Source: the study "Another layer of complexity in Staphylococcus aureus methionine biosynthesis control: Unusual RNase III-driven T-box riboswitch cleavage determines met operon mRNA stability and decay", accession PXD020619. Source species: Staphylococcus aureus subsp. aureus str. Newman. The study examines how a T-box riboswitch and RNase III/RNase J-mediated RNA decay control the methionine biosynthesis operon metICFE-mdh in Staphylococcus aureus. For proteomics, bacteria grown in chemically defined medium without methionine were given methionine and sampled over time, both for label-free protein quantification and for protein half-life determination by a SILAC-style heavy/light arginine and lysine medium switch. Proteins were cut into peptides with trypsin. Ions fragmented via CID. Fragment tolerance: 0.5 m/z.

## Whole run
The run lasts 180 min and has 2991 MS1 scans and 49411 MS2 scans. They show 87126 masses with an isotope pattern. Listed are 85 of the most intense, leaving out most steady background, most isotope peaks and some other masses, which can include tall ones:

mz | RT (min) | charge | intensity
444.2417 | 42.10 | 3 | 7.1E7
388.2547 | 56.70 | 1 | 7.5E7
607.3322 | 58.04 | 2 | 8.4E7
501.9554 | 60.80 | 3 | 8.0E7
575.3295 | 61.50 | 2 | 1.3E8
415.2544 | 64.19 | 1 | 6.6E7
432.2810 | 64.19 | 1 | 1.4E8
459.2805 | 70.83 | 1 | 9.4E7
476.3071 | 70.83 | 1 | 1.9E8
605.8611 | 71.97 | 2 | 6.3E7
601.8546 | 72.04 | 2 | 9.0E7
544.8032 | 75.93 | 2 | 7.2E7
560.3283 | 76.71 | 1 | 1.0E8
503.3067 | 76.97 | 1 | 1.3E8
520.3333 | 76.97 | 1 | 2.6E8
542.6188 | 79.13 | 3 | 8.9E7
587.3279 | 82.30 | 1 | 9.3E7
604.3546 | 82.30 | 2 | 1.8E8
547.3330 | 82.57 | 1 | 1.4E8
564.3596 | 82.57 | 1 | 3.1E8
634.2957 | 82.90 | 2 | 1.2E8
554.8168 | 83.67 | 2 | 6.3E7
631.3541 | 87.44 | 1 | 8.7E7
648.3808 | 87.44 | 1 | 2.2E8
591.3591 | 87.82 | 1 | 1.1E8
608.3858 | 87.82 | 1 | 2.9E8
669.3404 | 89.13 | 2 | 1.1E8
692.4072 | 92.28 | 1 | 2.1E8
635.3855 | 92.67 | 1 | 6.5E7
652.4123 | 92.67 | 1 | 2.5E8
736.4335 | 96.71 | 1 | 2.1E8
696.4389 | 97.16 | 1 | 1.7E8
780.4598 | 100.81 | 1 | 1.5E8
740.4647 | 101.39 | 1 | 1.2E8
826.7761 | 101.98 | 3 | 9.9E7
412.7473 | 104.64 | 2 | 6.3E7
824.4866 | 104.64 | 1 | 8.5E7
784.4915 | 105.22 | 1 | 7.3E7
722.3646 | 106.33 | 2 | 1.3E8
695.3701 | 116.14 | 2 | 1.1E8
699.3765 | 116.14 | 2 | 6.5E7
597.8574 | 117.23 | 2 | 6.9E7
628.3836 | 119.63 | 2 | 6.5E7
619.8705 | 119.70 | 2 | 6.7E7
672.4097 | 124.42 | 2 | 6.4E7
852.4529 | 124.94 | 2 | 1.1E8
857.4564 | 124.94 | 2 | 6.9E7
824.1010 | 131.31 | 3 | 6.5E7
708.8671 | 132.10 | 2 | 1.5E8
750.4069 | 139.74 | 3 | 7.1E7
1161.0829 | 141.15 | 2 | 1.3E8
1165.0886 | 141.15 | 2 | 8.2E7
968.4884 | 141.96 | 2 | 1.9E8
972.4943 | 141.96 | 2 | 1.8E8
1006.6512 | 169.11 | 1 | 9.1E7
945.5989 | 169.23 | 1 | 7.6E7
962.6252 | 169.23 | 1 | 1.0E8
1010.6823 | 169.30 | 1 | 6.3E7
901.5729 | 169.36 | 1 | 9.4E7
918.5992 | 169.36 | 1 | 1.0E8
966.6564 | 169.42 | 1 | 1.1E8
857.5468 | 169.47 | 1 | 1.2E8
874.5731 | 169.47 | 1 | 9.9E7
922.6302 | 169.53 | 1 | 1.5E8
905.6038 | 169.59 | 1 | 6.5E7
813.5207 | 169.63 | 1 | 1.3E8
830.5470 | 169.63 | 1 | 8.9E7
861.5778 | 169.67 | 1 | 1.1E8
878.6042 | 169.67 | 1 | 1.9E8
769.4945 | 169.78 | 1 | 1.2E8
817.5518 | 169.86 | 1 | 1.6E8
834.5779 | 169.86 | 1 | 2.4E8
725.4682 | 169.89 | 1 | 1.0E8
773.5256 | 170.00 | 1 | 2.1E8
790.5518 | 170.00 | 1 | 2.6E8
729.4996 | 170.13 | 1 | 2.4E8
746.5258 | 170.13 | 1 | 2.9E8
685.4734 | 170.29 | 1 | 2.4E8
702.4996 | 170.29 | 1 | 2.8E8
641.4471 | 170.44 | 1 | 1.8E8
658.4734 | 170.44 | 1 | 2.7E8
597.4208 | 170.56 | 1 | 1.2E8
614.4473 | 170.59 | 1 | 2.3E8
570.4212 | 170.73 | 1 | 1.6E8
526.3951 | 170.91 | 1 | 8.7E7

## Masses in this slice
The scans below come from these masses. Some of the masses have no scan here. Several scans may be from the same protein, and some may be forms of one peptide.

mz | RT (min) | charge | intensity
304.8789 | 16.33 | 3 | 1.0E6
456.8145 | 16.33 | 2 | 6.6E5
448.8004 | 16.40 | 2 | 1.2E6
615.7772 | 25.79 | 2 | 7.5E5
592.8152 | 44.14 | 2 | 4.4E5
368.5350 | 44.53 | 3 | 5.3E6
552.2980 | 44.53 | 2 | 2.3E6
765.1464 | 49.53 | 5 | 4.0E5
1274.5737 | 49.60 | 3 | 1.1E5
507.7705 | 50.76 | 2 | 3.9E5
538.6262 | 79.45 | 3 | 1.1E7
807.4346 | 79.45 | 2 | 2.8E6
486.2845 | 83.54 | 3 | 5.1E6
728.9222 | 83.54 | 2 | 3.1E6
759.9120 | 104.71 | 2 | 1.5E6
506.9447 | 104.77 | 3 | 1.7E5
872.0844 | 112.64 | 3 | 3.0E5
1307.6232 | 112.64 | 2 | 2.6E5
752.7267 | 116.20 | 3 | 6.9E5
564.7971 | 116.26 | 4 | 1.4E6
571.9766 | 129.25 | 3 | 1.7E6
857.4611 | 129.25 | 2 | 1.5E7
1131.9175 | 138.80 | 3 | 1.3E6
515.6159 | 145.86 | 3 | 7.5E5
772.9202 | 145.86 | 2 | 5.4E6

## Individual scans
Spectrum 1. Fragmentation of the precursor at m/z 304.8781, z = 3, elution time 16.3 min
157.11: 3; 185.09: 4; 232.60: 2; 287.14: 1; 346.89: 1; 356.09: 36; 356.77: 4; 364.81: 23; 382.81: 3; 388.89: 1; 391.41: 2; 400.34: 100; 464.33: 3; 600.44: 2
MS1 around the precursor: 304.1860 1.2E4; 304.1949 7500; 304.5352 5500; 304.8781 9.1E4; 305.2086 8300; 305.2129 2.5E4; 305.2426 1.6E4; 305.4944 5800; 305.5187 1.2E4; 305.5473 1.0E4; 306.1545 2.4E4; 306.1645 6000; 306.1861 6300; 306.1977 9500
Top hit: IAQK(+8)PIVK(+8)
ID confidence: 0.99
Assigned peaks: 464.33 (y(4)), 232.60 (y(4)++), 600.44 (y(5) +K(+8)), 364.81 (y(6)++ +Q), 400.34 (y(7)++ +A), 185.09 (b(2) +IA)

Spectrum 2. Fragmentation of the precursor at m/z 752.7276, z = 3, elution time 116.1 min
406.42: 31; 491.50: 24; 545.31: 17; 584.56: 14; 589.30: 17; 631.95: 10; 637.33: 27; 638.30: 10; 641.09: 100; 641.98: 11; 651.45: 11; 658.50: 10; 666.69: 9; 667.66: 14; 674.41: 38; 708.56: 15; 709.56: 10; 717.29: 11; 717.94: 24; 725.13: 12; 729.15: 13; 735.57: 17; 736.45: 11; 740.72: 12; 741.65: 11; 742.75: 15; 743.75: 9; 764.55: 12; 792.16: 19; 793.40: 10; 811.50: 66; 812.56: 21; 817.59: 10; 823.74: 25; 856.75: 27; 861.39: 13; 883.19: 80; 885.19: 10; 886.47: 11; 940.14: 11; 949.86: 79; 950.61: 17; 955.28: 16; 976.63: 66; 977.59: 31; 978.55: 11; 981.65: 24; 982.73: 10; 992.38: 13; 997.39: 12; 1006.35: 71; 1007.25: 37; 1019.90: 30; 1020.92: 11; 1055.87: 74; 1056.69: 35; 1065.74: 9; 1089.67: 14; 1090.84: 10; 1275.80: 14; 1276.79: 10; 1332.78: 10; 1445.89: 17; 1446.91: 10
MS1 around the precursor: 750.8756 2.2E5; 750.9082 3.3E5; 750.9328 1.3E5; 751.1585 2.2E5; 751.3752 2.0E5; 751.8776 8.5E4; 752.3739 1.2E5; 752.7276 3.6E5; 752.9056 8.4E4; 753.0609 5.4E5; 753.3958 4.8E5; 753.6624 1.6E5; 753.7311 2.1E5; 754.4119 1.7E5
Top hit: AFEFRLPDIGEGIHEGEIVK
ID confidence: 0.99
Assigned peaks: 674.41 (y(6)), 811.50 (y(7) +H), 406.42 (y(7)++), 981.65 (y(9) +GI), 491.50 (y(9)++), 584.56 (y(11)++ +GE), 641.09 (y(12)++ +I), 955.28 (y(17)++), 1019.90 (y(18)++ +E), 651.45 (b(5)), 764.55 (b(6) +L), 976.63 (b(8) +PD), 1089.67 (b(9) +I), 1275.80 (b(11) +GE), 1332.78 (b(12) +G), 1445.89 (b(13) +I), 792.16 (b(14)++ +H), 856.75 (b(15)++ +E), 885.19 (b(16)++ +G), 949.86 (b(17)++ +E), 1006.35 (b(18)++ +I), 1055.87 (b(19)++ +V), 545.31 (y(5) or b(9)++), 812.56 (y(7) isotope), 977.59 (b(8) isotope), 982.73 (y(9) isotope), 1090.84 (b(9) isotope), 1276.79 (b(11) isotope), 1446.91 (b(13) isotope)

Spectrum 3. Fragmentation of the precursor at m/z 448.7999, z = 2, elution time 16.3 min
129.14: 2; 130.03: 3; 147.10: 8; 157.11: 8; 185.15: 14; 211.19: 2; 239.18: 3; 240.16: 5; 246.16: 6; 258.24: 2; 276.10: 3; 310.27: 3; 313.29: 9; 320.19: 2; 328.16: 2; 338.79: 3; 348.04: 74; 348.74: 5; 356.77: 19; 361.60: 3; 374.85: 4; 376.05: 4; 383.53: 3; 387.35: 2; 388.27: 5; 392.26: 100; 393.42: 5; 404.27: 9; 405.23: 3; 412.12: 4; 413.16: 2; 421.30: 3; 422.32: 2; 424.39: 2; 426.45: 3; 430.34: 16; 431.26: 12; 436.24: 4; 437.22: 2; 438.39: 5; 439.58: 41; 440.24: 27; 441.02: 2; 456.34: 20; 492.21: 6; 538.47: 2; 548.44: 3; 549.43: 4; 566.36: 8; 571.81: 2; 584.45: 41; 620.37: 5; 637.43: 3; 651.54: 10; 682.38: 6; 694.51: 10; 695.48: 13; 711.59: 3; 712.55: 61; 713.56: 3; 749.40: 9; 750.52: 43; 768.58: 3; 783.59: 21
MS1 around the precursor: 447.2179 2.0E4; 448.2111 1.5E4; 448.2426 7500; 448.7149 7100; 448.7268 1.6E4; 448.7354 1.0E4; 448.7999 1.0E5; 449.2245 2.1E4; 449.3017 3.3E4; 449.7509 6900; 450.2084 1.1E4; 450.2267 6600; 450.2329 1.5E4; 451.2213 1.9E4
Compared with scan 1, the neutral mass is about 16.03 Da lighter. Recurring here: scan 1's b(2). Shifted by that mass, divided by the ion's charge: scan 1's y(5) to 584.45, y(6)++ to 356.77, y(7)++ to 392.26.
Top hit: IAQKPIVK
ID confidence: 0.99
Assigned peaks: 147.10 (y(1) +K), 246.16 (y(2) +V), 456.34 (y(4) +PI), 584.45 (y(5) +K), 712.55 (y(6) +Q), 356.77 (y(6)++), 783.59 (y(7) +A), 392.26 (y(7)++), 185.15 (b(2) +IA), 313.29 (b(3) +Q), 538.47 (b(5) +KP), 651.54 (b(6) +I), 750.52 (b(7) +V), 129.14 (y(1)-H2O), 694.51 (y(6)-H2O), 695.48 (y(6)-NH3), 157.11 (a(2)), 439.58 (parent-H2O++), 713.56 (y(6) isotope)

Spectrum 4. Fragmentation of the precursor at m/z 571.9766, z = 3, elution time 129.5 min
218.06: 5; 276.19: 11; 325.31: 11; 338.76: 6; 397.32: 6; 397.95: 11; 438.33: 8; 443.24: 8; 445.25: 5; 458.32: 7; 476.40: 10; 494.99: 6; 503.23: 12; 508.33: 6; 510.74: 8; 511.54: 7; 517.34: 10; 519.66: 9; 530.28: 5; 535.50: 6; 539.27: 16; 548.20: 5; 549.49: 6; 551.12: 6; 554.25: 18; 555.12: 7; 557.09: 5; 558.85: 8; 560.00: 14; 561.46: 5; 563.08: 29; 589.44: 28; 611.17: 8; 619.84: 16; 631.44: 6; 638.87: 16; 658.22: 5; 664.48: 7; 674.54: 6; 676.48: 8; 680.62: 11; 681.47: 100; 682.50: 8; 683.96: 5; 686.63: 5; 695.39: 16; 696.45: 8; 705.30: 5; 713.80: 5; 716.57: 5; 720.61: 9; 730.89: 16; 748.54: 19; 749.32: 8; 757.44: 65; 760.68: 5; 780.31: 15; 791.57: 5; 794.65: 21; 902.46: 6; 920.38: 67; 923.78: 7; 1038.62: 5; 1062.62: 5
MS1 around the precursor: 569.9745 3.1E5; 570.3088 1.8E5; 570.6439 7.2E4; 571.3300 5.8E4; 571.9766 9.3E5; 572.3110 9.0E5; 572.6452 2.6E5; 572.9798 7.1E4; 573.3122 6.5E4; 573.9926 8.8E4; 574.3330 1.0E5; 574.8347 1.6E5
Top hit: SIFQISDEINELAVK(+8)
ID confidence: 0.99
Assigned peaks: 325.31 (y(3) +AVK(+8)), 438.33 (y(4) +L), 681.47 (y(6) +NE), 794.65 (y(7) +I), 397.95 (y(7)++), 923.78 (y(8) +E), 1038.62 (y(9) +D), 619.84 (y(11)++ +IS), 683.96 (y(12)++ +Q), 757.44 (y(13)++ +F), 476.40 (b(4)), 589.44 (b(5) +I), 676.48 (b(6) +S), 791.57 (b(7) +D), 920.38 (b(8) +E), 517.34 (b(9)++ +I), 638.87 (b(11)++ +NE), 695.39 (b(12)++ +L), 730.89 (b(13)++ +A), 780.31 (b(14)++ +V), 549.49 (y(5)-H2O), 664.48 (y(6)-NH3), 748.54 (y(13)-H2O++), 458.32 (b(4)-H2O), 902.46 (b(8)-H2O), 682.50 (y(6) isotope)

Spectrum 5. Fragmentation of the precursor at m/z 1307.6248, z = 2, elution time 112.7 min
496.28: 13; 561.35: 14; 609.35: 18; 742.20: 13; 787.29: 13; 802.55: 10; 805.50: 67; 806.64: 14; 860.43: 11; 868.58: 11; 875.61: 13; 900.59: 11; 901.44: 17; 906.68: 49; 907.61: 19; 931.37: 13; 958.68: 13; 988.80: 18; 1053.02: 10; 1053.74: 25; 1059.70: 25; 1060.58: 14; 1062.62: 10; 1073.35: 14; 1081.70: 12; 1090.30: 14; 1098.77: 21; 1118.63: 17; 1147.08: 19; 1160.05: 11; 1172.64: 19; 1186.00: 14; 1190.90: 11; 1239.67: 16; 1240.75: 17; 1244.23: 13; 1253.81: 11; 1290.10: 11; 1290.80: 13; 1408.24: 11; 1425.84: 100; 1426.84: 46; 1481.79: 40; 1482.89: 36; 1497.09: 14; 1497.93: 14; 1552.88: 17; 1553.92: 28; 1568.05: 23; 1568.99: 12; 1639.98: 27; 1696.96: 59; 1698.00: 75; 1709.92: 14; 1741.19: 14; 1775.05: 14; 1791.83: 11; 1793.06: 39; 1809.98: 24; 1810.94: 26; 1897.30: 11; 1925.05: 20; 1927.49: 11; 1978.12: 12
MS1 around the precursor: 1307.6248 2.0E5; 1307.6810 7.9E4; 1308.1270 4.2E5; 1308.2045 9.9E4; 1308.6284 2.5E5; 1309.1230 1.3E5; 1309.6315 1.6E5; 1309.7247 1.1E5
Top hit: GATC(cam)TISNIGSAGGQWFTPVINHPE
ID confidence: 0.99
Assigned peaks: 496.28 (y(4)), 609.35 (y(5) +I), 906.68 (y(8) +TPV), 1053.74 (y(9) +F), 1239.67 (y(10) +W), 1481.79 (y(13) +GGQ), 1552.88 (y(14) +A), 1639.98 (y(15) +S), 1696.96 (y(16) +G), 1062.62 (b(11)), 900.59 (b(9)-H2O), 901.44 (b(9)-NH3), 958.68 (b(10)-NH3), 1172.64 (b(13)-H2O), 1978.12 (a(20)), 805.50 (b(8) or y(7)), 1793.06 (y(17)-NH3 or b(18)-NH3), 1809.98 (y(17) or b(18)), 907.61 (y(8) isotope), 1482.89 (y(13) isotope), 1698.00 (y(16) isotope)

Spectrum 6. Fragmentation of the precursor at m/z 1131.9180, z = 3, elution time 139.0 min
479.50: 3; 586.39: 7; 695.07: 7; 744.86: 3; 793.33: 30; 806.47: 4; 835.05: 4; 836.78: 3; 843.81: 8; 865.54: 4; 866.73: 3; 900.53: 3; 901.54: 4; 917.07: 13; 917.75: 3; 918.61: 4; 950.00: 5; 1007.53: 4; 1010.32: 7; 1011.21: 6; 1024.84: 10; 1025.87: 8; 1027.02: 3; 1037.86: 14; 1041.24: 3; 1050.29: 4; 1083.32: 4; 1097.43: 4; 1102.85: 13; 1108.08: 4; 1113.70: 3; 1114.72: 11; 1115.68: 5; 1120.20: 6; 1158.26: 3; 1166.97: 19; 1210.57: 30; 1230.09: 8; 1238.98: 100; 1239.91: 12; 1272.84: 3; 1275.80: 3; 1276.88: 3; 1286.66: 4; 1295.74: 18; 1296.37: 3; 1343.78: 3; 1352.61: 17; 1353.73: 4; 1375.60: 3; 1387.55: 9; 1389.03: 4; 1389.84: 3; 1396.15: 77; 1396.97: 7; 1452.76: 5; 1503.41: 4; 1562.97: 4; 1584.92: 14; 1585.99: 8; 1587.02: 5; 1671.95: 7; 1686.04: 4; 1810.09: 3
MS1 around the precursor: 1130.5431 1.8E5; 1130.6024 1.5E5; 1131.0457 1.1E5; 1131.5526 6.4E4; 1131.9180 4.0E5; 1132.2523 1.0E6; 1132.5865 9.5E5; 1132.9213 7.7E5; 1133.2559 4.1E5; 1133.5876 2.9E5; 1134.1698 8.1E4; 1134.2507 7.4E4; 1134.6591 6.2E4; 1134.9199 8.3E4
Top hit: GATC(cam)TISNIGSAGGQWFTPVINHPEVAILGIGR
ID confidence: 0.90
Assigned peaks: 1024.84 (y(10)), 1275.80 (y(12) +NH), 695.07 (y(13)++ +I), 1584.92 (y(15) +PV), 793.33 (y(15)++), 1686.04 (y(16) +T), 843.81 (y(16)++), 917.07 (y(17)++ +F), 1010.32 (y(18)++ +W), 1102.85 (y(20)++ +GQ), 1166.97 (y(22)++ +AG), 1210.57 (y(23)++ +S), 1238.98 (y(24)++ +G), 1352.61 (y(26)++ +NI), 1396.15 (y(27)++ +S), 918.61 (b(9)), 1375.60 (b(15)), 1007.53 (y(10)-NH3), 1387.55 (y(27)-NH3++), 1108.08 (b(22)-H2O++), 1230.09 (y(24)-H2O++ or y(24)-NH3++), 1025.87 (y(10) isotope), 1585.99 (y(15) isotope)

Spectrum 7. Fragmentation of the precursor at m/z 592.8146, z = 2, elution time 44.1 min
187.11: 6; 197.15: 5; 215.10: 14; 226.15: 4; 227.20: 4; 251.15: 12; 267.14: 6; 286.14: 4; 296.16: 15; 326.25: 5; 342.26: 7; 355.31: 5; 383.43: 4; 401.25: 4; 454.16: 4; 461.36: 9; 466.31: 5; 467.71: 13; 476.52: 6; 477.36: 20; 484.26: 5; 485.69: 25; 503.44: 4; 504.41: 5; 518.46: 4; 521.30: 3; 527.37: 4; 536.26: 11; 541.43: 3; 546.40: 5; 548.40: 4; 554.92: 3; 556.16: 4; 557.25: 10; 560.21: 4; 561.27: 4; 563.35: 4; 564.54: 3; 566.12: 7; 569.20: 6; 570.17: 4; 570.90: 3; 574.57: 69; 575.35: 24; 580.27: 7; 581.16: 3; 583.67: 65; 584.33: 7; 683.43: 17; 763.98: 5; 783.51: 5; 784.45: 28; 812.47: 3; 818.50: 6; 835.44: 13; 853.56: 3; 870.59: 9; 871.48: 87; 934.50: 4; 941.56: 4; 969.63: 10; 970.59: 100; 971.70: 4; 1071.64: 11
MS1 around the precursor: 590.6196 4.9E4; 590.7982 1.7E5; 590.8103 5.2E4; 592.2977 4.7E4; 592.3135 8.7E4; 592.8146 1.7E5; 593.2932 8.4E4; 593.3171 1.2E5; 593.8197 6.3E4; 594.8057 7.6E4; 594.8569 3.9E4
Top hit: ITVSTNDVEAK(+8)
ID confidence: 0.99
Assigned peaks: 226.15 (y(2) +AK(+8)), 355.31 (y(3) +E), 683.43 (y(6) +NDV), 342.26 (y(6)++), 784.45 (y(7) +T), 871.48 (y(8) +S), 970.59 (y(9) +V), 485.69 (y(9)++), 1071.64 (y(10) +T), 536.26 (y(10)++), 215.10 (b(2) +IT), 401.25 (b(4) +VS), 853.56 (y(8)-H2O), 197.15 (b(2)-H2O), 296.16 (b(3)-H2O), 383.43 (b(4)-H2O), 484.26 (b(5)-H2O), 812.47 (b(8)-H2O), 941.56 (b(9)-H2O), 187.11 (a(2)), 583.67 (parent-H2O++), 971.70 (y(9) isotope)

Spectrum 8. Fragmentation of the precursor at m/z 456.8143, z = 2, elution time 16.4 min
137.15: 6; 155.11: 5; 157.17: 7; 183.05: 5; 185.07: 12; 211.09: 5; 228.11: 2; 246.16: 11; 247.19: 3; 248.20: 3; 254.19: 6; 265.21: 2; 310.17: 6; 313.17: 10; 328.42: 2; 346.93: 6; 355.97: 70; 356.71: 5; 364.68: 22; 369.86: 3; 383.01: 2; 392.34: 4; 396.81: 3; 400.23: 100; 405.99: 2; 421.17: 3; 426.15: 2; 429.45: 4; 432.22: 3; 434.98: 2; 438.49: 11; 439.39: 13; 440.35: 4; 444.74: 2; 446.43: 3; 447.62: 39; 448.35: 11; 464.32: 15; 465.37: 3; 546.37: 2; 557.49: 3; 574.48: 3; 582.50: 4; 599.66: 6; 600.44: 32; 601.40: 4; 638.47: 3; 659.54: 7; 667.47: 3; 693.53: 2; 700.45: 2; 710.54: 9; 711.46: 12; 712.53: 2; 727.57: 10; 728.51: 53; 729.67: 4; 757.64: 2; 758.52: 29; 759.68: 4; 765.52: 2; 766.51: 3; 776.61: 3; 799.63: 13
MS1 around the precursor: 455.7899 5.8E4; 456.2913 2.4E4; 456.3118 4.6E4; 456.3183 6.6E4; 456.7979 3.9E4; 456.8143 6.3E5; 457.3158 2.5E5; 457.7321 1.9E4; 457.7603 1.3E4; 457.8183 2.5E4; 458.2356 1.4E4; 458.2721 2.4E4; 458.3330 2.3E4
The same neutral mass as scan 1, in a different charge state and at about the same time. The peaks in common include scan 1's b(2), y(4), y(5), y(6)++ and y(7)++.
Top hit: IAQK(+8)PIVK(+8)
ID confidence: 0.99
Assigned peaks: 155.11 (y(1) +K(+8)), 254.19 (y(2) +V), 464.32 (y(4) +PI), 600.44 (y(5) +K(+8)), 728.51 (y(6) +Q), 364.68 (y(6)++), 799.63 (y(7) +A), 400.23 (y(7)++), 185.07 (b(2) +IA), 313.17 (b(3) +Q), 546.37 (b(5) +K(+8)P), 659.54 (b(6) +I), 758.52 (b(7) +V), 137.15 (y(1)-H2O), 710.54 (y(6)-H2O), 711.46 (y(6)-NH3), 432.22 (b(4)-NH3), 157.17 (a(2)), 447.62 (parent-H2O++), 465.37 (y(4) isotope), 601.40 (y(5) isotope), 712.53 (y(6)-NH3 isotope), 729.67 (y(6) isotope), 759.68 (b(7) isotope)

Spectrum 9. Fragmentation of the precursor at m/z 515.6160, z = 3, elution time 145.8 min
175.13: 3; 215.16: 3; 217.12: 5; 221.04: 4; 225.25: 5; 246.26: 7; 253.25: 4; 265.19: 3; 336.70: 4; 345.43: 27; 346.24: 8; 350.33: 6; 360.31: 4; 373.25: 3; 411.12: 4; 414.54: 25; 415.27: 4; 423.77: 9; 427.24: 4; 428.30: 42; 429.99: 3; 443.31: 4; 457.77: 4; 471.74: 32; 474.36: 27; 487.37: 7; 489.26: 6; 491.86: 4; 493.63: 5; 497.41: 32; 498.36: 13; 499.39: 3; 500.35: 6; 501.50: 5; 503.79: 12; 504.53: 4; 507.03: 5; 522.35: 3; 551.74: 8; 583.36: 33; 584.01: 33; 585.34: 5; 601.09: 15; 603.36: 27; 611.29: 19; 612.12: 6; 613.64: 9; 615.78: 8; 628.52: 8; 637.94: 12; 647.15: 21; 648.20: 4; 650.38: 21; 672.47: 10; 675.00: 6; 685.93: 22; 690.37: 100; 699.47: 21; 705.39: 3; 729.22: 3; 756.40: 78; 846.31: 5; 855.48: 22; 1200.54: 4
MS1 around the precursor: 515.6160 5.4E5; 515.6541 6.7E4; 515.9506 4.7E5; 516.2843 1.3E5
Top hit: (+26)-ILFEVAGVSEEVAR
ID confidence: 0.80
Assigned peaks: 175.13 (y(1) +R), 246.26 (y(2) +A), 345.43 (y(3) +V), 474.36 (y(4) +E), 603.36 (y(5) +E), 690.37 (y(6) +S), 423.77 (y(8)++ +GV), 647.15 (y(12)++), 253.25 (b(2) +(+26)-IL), 628.52 (b(5) +FEV), 699.47 (b(6) +A), 756.40 (b(7) +G), 855.48 (b(8) +V), 428.30 (b(8)++), 471.74 (b(9)++ +S), 1200.54 (b(11) +EE), 601.09 (b(11)++), 650.38 (b(12)++ +V), 685.93 (b(13)++ +A), 585.34 (y(5)-H2O), 672.47 (y(6)-H2O), 637.94 (y(12)-H2O++), 225.25 (a(2))

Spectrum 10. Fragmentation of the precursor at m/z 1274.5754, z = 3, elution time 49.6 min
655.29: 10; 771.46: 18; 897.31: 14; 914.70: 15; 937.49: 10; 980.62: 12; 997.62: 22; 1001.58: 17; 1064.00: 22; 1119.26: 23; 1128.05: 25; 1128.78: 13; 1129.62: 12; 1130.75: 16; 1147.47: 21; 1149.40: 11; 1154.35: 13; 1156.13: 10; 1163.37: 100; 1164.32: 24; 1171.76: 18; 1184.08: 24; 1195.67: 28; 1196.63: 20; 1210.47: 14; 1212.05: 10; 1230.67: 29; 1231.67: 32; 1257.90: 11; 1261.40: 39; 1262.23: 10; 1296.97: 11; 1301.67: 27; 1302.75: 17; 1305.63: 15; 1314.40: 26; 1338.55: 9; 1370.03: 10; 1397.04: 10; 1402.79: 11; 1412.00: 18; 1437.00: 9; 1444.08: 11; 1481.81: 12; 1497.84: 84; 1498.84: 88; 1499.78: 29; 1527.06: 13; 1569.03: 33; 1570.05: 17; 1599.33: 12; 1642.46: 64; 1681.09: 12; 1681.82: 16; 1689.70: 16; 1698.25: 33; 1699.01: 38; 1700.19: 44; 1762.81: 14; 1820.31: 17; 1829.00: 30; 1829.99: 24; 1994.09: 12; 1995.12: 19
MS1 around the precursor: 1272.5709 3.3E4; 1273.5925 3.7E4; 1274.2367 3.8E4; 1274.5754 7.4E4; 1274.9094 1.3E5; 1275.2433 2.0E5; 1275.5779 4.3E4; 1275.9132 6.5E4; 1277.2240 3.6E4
Top hit: GHDDDSSSK(+8)EEPAK(+8)EEAPAEQAPVATQTEEVDENR(+10)
ID confidence: 0.90
Assigned peaks: 771.46 (y(6)), 1001.58 (y(8) +TE), 1129.62 (y(9) +Q), 1230.67 (y(10) +T), 1301.67 (y(11) +A), 1497.84 (y(13) +PV), 1569.03 (y(14) +A), 1994.09 (y(18)), 997.62 (y(18)++), 1314.40 (y(24)++), 1171.76 (y(32)+++), 937.49 (b(9)), 1195.67 (b(11) +EE), 1829.00 (b(17)), 1163.37 (b(22)++), 1261.40 (b(24)++ +PV), 1296.97 (b(25)++ +A), 1698.25 (b(32)++), 1481.81 (b(14)-H2O), 1154.35 (b(22)-H2O++), 1196.63 (b(11) isotope), 1302.75 (y(11) isotope), 1498.84 (y(13) isotope), 1570.05 (y(14) isotope), 1829.99 (b(17) isotope)

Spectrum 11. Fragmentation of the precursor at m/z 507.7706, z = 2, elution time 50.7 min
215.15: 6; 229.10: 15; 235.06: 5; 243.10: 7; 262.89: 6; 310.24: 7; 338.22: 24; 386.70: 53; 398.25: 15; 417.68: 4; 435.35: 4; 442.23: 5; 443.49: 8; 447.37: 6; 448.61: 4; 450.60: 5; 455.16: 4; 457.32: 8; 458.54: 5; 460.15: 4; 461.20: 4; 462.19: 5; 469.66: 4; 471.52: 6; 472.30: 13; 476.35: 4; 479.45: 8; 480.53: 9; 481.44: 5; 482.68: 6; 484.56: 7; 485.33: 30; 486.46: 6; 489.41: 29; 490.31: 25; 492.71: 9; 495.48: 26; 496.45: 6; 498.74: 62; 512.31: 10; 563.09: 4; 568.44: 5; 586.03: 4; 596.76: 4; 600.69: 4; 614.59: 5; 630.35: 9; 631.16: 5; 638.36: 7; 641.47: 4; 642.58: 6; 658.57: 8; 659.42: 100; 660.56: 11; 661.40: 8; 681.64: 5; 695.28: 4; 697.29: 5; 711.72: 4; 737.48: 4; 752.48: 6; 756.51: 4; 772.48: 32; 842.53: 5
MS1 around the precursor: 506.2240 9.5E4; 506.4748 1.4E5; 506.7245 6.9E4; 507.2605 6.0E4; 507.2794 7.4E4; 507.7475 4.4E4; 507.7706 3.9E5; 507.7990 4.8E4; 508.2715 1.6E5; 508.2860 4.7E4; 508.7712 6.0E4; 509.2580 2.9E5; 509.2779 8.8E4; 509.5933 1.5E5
Top hit: EIIFNNEK(+8)
ID confidence: 0.99
Assigned peaks: 398.25 (y(3) +NEK(+8)), 512.31 (y(4) +N), 659.42 (y(5) +F), 772.48 (y(6) +I), 386.70 (y(6)++), 243.10 (b(2) +EI), 338.22 (b(3)-H2O), 485.33 (b(4)-H2O), 842.53 (b(7)-H2O), 215.15 (a(2)), 498.74 (parent-H2O++), 486.46 (b(4)-H2O isotope), 660.56 (y(5) isotope)

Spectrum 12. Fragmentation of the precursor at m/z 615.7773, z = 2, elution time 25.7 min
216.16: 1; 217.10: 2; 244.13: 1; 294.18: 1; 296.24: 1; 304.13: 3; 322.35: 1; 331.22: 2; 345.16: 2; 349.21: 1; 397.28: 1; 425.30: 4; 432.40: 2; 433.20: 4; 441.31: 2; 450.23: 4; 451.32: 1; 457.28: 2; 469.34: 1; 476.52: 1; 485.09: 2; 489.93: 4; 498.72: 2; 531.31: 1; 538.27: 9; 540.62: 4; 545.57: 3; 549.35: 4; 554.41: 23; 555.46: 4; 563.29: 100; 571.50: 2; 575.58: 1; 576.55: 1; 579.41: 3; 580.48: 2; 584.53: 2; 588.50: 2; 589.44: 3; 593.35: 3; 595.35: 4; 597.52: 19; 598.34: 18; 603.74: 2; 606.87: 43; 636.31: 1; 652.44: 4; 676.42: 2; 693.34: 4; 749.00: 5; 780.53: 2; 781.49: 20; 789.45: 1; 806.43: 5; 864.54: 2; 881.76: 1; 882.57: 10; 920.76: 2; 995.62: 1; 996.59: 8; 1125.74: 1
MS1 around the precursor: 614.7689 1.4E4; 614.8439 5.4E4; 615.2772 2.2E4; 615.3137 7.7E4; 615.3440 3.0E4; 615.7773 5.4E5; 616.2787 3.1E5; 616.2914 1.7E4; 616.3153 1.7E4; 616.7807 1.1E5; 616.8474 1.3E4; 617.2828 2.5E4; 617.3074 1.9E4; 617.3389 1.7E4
Top hit: R(+10)EELGGETNES
ID confidence: 0.99
Assigned peaks: 450.23 (y(4)), 579.41 (y(5) +E), 693.34 (y(7) +GG), 806.43 (y(8) +L), 425.30 (b(3) +R(+10)EE), 538.27 (b(4) +L), 595.35 (b(5) +G), 652.44 (b(6) +G), 781.49 (b(7) +E), 882.57 (b(8) +T), 996.59 (b(9) +N), 563.29 (b(10)++ +E), 433.20 (y(4)-NH3), 676.42 (y(7)-NH3), 554.41 (b(10)-H2O++), 606.87 (parent-H2O++), 451.32 (y(4) isotope)

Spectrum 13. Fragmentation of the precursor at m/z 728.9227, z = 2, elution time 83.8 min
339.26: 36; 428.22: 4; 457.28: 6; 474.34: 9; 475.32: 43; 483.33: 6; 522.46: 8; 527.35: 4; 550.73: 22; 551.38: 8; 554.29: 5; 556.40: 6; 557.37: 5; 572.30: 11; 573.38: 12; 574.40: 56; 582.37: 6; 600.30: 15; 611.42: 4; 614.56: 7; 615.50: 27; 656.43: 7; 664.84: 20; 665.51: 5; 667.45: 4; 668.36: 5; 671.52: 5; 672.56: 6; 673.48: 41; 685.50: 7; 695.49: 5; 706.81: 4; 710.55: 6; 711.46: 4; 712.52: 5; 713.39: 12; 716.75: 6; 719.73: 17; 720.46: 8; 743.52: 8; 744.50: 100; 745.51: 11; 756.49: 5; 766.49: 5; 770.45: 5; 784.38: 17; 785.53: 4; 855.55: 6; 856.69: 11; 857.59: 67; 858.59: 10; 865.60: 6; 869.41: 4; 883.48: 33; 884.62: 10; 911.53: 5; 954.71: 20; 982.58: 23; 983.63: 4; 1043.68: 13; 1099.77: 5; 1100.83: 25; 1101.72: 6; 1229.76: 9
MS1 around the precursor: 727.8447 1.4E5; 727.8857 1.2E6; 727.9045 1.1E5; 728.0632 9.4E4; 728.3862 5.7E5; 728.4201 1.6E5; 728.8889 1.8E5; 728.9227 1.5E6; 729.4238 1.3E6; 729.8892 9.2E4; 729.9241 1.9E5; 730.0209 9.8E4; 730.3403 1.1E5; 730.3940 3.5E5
Top hit: GAVEGWIAVVK(+8)PGR(+10)
ID confidence: 0.99
Assigned peaks: 339.26 (y(3) +PGR(+10)), 475.32 (y(4) +K(+8)), 574.40 (y(5) +V), 673.48 (y(6) +V), 744.50 (y(7) +A), 857.59 (y(8) +I), 1043.68 (y(9) +W), 522.46 (y(9)++), 1100.83 (y(10) +G), 1229.76 (y(11) +E), 615.50 (y(11)++), 664.84 (y(12)++ +V), 600.30 (b(6)), 713.39 (b(7) +I), 784.38 (b(8) +A), 883.48 (b(9) +V), 982.58 (b(10) +V), 457.28 (y(4)-H2O), 556.40 (y(5)-H2O), 582.37 (b(6)-H2O), 695.49 (b(7)-H2O), 766.49 (b(8)-H2O), 865.60 (b(9)-H2O), 572.30 (a(6)), 756.49 (a(8)), 855.55 (a(9)), 719.73 (parent-H2O++), 745.51 (y(7) isotope), 785.53 (b(8) isotope), 858.59 (y(8) isotope), 884.62 (b(9) isotope), 983.63 (b(10) isotope)

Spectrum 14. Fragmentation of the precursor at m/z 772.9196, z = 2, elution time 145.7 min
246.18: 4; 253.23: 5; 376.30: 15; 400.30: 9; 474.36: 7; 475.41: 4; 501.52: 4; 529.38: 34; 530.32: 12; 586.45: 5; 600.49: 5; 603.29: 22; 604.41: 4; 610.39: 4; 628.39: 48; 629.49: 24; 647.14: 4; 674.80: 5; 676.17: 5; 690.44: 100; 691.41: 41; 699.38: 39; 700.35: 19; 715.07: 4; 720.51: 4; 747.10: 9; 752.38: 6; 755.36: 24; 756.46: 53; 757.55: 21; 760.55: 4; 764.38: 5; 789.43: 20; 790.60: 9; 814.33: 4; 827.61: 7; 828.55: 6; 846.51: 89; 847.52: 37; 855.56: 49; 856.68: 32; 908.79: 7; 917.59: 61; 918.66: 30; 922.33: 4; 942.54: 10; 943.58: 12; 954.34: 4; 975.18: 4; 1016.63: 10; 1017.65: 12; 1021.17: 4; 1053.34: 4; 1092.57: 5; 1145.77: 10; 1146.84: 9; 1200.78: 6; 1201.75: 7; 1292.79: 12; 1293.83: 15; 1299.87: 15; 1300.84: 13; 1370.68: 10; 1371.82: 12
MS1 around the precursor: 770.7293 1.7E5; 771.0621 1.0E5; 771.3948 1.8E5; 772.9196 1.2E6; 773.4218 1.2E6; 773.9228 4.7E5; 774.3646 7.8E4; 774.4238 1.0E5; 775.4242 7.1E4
Top hit: (+26)-ILFEVAGVSEEVAR
ID confidence: 0.90
Assigned peaks: 246.18 (y(2) +AR), 474.36 (y(4) +EV), 603.29 (y(5) +E), 690.44 (y(6) +S), 789.43 (y(7) +V), 846.51 (y(8) +G), 917.59 (y(9) +A), 1016.63 (y(10) +V), 1145.77 (y(11) +E), 1292.79 (y(12) +F), 647.14 (y(12)++), 253.23 (b(2) +(+26)-IL), 400.30 (b(3) +F), 529.38 (b(4) +E), 628.39 (b(5) +V), 699.38 (b(6) +A), 756.46 (b(7) +G), 855.56 (b(8) +V), 942.54 (b(9) +S), 1200.78 (b(11) +EE), 1299.87 (b(12) +V), 1370.68 (b(13) +A), 586.45 (y(5)-NH3), 610.39 (b(5)-H2O), 501.52 (a(4)), 600.49 (a(5)), 827.61 (a(8)), 530.32 (b(4) isotope), 604.41 (y(5) isotope), 629.49 (b(5) isotope), 691.41 (y(6) isotope), 700.35 (b(6) isotope), 757.55 (b(7) isotope), 790.60 (y(7) isotope), 847.52 (y(8) isotope), 856.68 (b(8) isotope), 918.66 (y(9) isotope), 1146.84 (y(11) isotope), 1300.84 (b(12) isotope)

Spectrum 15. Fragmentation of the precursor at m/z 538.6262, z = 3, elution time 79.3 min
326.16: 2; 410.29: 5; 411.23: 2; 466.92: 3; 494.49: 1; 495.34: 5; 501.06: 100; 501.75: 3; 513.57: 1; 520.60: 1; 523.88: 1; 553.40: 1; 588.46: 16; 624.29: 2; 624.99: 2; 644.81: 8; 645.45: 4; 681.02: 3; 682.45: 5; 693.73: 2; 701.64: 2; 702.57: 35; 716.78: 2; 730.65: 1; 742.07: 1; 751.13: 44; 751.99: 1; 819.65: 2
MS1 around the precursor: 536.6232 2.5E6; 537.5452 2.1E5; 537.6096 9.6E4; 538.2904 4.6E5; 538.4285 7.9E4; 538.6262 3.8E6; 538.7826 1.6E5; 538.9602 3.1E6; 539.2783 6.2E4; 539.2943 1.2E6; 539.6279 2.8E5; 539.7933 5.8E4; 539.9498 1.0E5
Top hit: LPDIGEGIHEGEIVK(+8)
ID confidence: 0.99
Assigned peaks: 410.29 (y(7)++), 495.34 (y(9)++ +GI), 588.46 (y(11)++ +GE), 644.81 (y(12)++ +I), 702.57 (y(13)++ +D), 751.13 (y(14)++ +P), 501.06 (y(14)+++), 624.29 (b(12)++), 681.02 (b(13)++ +I)

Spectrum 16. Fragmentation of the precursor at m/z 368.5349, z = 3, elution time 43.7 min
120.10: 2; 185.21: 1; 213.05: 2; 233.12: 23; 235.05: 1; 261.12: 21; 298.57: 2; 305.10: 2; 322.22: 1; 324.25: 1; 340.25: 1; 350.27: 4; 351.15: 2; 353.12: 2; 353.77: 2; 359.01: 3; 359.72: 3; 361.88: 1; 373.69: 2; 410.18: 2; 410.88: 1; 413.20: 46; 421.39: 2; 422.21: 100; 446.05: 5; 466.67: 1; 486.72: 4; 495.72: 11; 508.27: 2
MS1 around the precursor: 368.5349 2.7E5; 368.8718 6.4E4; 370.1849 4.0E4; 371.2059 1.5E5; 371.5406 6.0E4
Top hit: IFPHTPYTK
ID confidence: 0.99
Assigned peaks: 508.27 (y(4)), 373.69 (y(6)++ +HT), 422.21 (y(7)++ +P), 495.72 (y(8)++ +F), 261.12 (b(2) +IF), 298.57 (b(5)++ +PHT), 413.20 (y(7)-H2O++), 233.12 (a(2))

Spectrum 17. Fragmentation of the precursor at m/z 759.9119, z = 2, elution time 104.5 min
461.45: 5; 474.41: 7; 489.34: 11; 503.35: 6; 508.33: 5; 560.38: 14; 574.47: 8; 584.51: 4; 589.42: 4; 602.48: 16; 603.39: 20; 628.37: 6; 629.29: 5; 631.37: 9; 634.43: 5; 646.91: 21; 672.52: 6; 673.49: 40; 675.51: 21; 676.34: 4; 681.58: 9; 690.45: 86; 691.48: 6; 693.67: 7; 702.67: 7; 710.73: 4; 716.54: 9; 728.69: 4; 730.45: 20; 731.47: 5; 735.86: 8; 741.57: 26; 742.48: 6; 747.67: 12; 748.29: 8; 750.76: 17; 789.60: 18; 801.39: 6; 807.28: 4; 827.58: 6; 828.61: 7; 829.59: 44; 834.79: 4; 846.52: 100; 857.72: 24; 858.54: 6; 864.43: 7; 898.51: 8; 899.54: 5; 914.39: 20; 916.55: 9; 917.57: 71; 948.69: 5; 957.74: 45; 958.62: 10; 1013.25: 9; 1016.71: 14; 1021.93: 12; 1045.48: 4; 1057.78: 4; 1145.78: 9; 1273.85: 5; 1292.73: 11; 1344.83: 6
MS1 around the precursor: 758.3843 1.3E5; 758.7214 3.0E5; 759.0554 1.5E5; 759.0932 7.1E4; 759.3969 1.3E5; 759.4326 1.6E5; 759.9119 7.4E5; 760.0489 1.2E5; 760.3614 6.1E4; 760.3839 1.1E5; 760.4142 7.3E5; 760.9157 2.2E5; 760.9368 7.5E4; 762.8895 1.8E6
Relative to scan 14, this peptide measures about 26.02 Da lighter. Shared peaks include that scan's y(6), y(7), y(8), y(9), y(10), y(11), y(12) and y(12)++. Moved by the same mass: that scan's b(4) to 503.35, b(5) to 602.48, b(6) to 673.49, b(7) to 730.45, b(8) to 829.59.
Top hit: ILFEVAGVSEEVAR
ID confidence: 0.99
Assigned peaks: 474.41 (y(4)), 603.39 (y(5) +E), 690.45 (y(6) +S), 789.60 (y(7) +V), 846.52 (y(8) +G), 917.57 (y(9) +A), 1016.71 (y(10) +V), 1145.78 (y(11) +E), 1292.73 (y(12) +F), 646.91 (y(12)++), 503.35 (b(4)), 602.48 (b(5) +V), 673.49 (b(6) +A), 730.45 (b(7) +G), 829.59 (b(8) +V), 916.55 (b(9) +S), 1273.85 (b(12) +EEV), 1344.83 (b(13) +A), 672.52 (y(6)-H2O), 828.61 (y(8)-H2O), 584.51 (b(5)-H2O), 898.51 (b(9)-H2O), 574.47 (a(5)), 691.48 (y(6) isotope), 731.47 (b(7) isotope)

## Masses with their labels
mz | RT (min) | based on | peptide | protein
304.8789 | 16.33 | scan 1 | IAQK(+8)PIVK(+8) | pdhC
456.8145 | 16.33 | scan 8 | IAQK(+8)PIVK(+8) | pdhC
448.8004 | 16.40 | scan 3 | IAQKPIVK | pdhC
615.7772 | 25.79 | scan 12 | R(+10)EELGGETNES | rplP
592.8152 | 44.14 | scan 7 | ITVSTNDVEAK(+8) | MutT/nudix family protein (A0A0H3KGZ4)
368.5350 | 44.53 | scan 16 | IFPHTPYTK | rplP
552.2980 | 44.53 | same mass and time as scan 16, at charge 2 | IFPHTPYTK | rplP
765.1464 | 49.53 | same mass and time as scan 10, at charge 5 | GHDDDSSSK(+8)EEPAK(+8)EEAPAEQAPVATQTEEVDENR(+10) | pdhC
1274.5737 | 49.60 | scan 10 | GHDDDSSSK(+8)EEPAK(+8)EEAPAEQAPVATQTEEVDENR(+10) | pdhC
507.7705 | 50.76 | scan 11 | EIIFNNEK(+8) | MutT/nudix family protein (A0A0H3KGZ4)
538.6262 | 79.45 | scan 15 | LPDIGEGIHEGEIVK(+8) | pdhC
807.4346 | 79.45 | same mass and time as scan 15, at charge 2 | LPDIGEGIHEGEIVK(+8) | pdhC
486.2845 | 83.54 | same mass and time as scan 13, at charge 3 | GAVEGWIAVVK(+8)PGR(+10) | rplP
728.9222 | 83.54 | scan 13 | GAVEGWIAVVK(+8)PGR(+10) | rplP
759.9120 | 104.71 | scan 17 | ILFEVAGVSEEVAR | rplP
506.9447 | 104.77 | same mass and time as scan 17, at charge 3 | ILFEVAGVSEEVAR | rplP
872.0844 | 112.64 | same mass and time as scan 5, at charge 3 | GATC(cam)TISNIGSAGGQWFTPVINHPE | pdhC
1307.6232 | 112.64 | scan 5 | GATC(cam)TISNIGSAGGQWFTPVINHPE | pdhC
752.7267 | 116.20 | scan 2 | AFEFRLPDIGEGIHEGEIVK | pdhC
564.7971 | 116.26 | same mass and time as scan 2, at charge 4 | AFEFRLPDIGEGIHEGEIVK | pdhC
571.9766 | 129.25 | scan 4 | SIFQISDEINELAVK(+8) | pdhC
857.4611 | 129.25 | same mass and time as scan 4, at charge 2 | SIFQISDEINELAVK(+8) | pdhC
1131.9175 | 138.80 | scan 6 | GATC(cam)TISNIGSAGGQWFTPVINHPEVAILGIGR | pdhC
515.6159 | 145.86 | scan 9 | (+26)-ILFEVAGVSEEVAR (uncertain) | rplP, if the peptide is right
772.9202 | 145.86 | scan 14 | (+26)-ILFEVAGVSEEVAR | rplP

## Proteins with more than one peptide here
- Scans 1, 2, 3, 4, 5, 6, 8, 10 and 15: 7 peptides of Dihydrolipoyllysine-residue acetyltransferase component of pyruvate dehydrogenase complex (pdhC, Q59821). These scans cover residues 2-21, 88-122, 316-330 and 343-383 of its 430 residues.
- Scans 7 and 11: 2 peptides of MutT/nudix family protein (NWMN_1571, A0A0H3KGZ4). These scans cover residues 14-21 and 160-170 of its 202 residues.
- Scans 12, 13, 14, 16 and 17: 4 peptides of Large ribosomal subunit protein uL16 (rplP, A6QJ85). These scans cover residues 68-76, 88-115 and 134-144 of its 144 residues. Scan 9 may belong here too.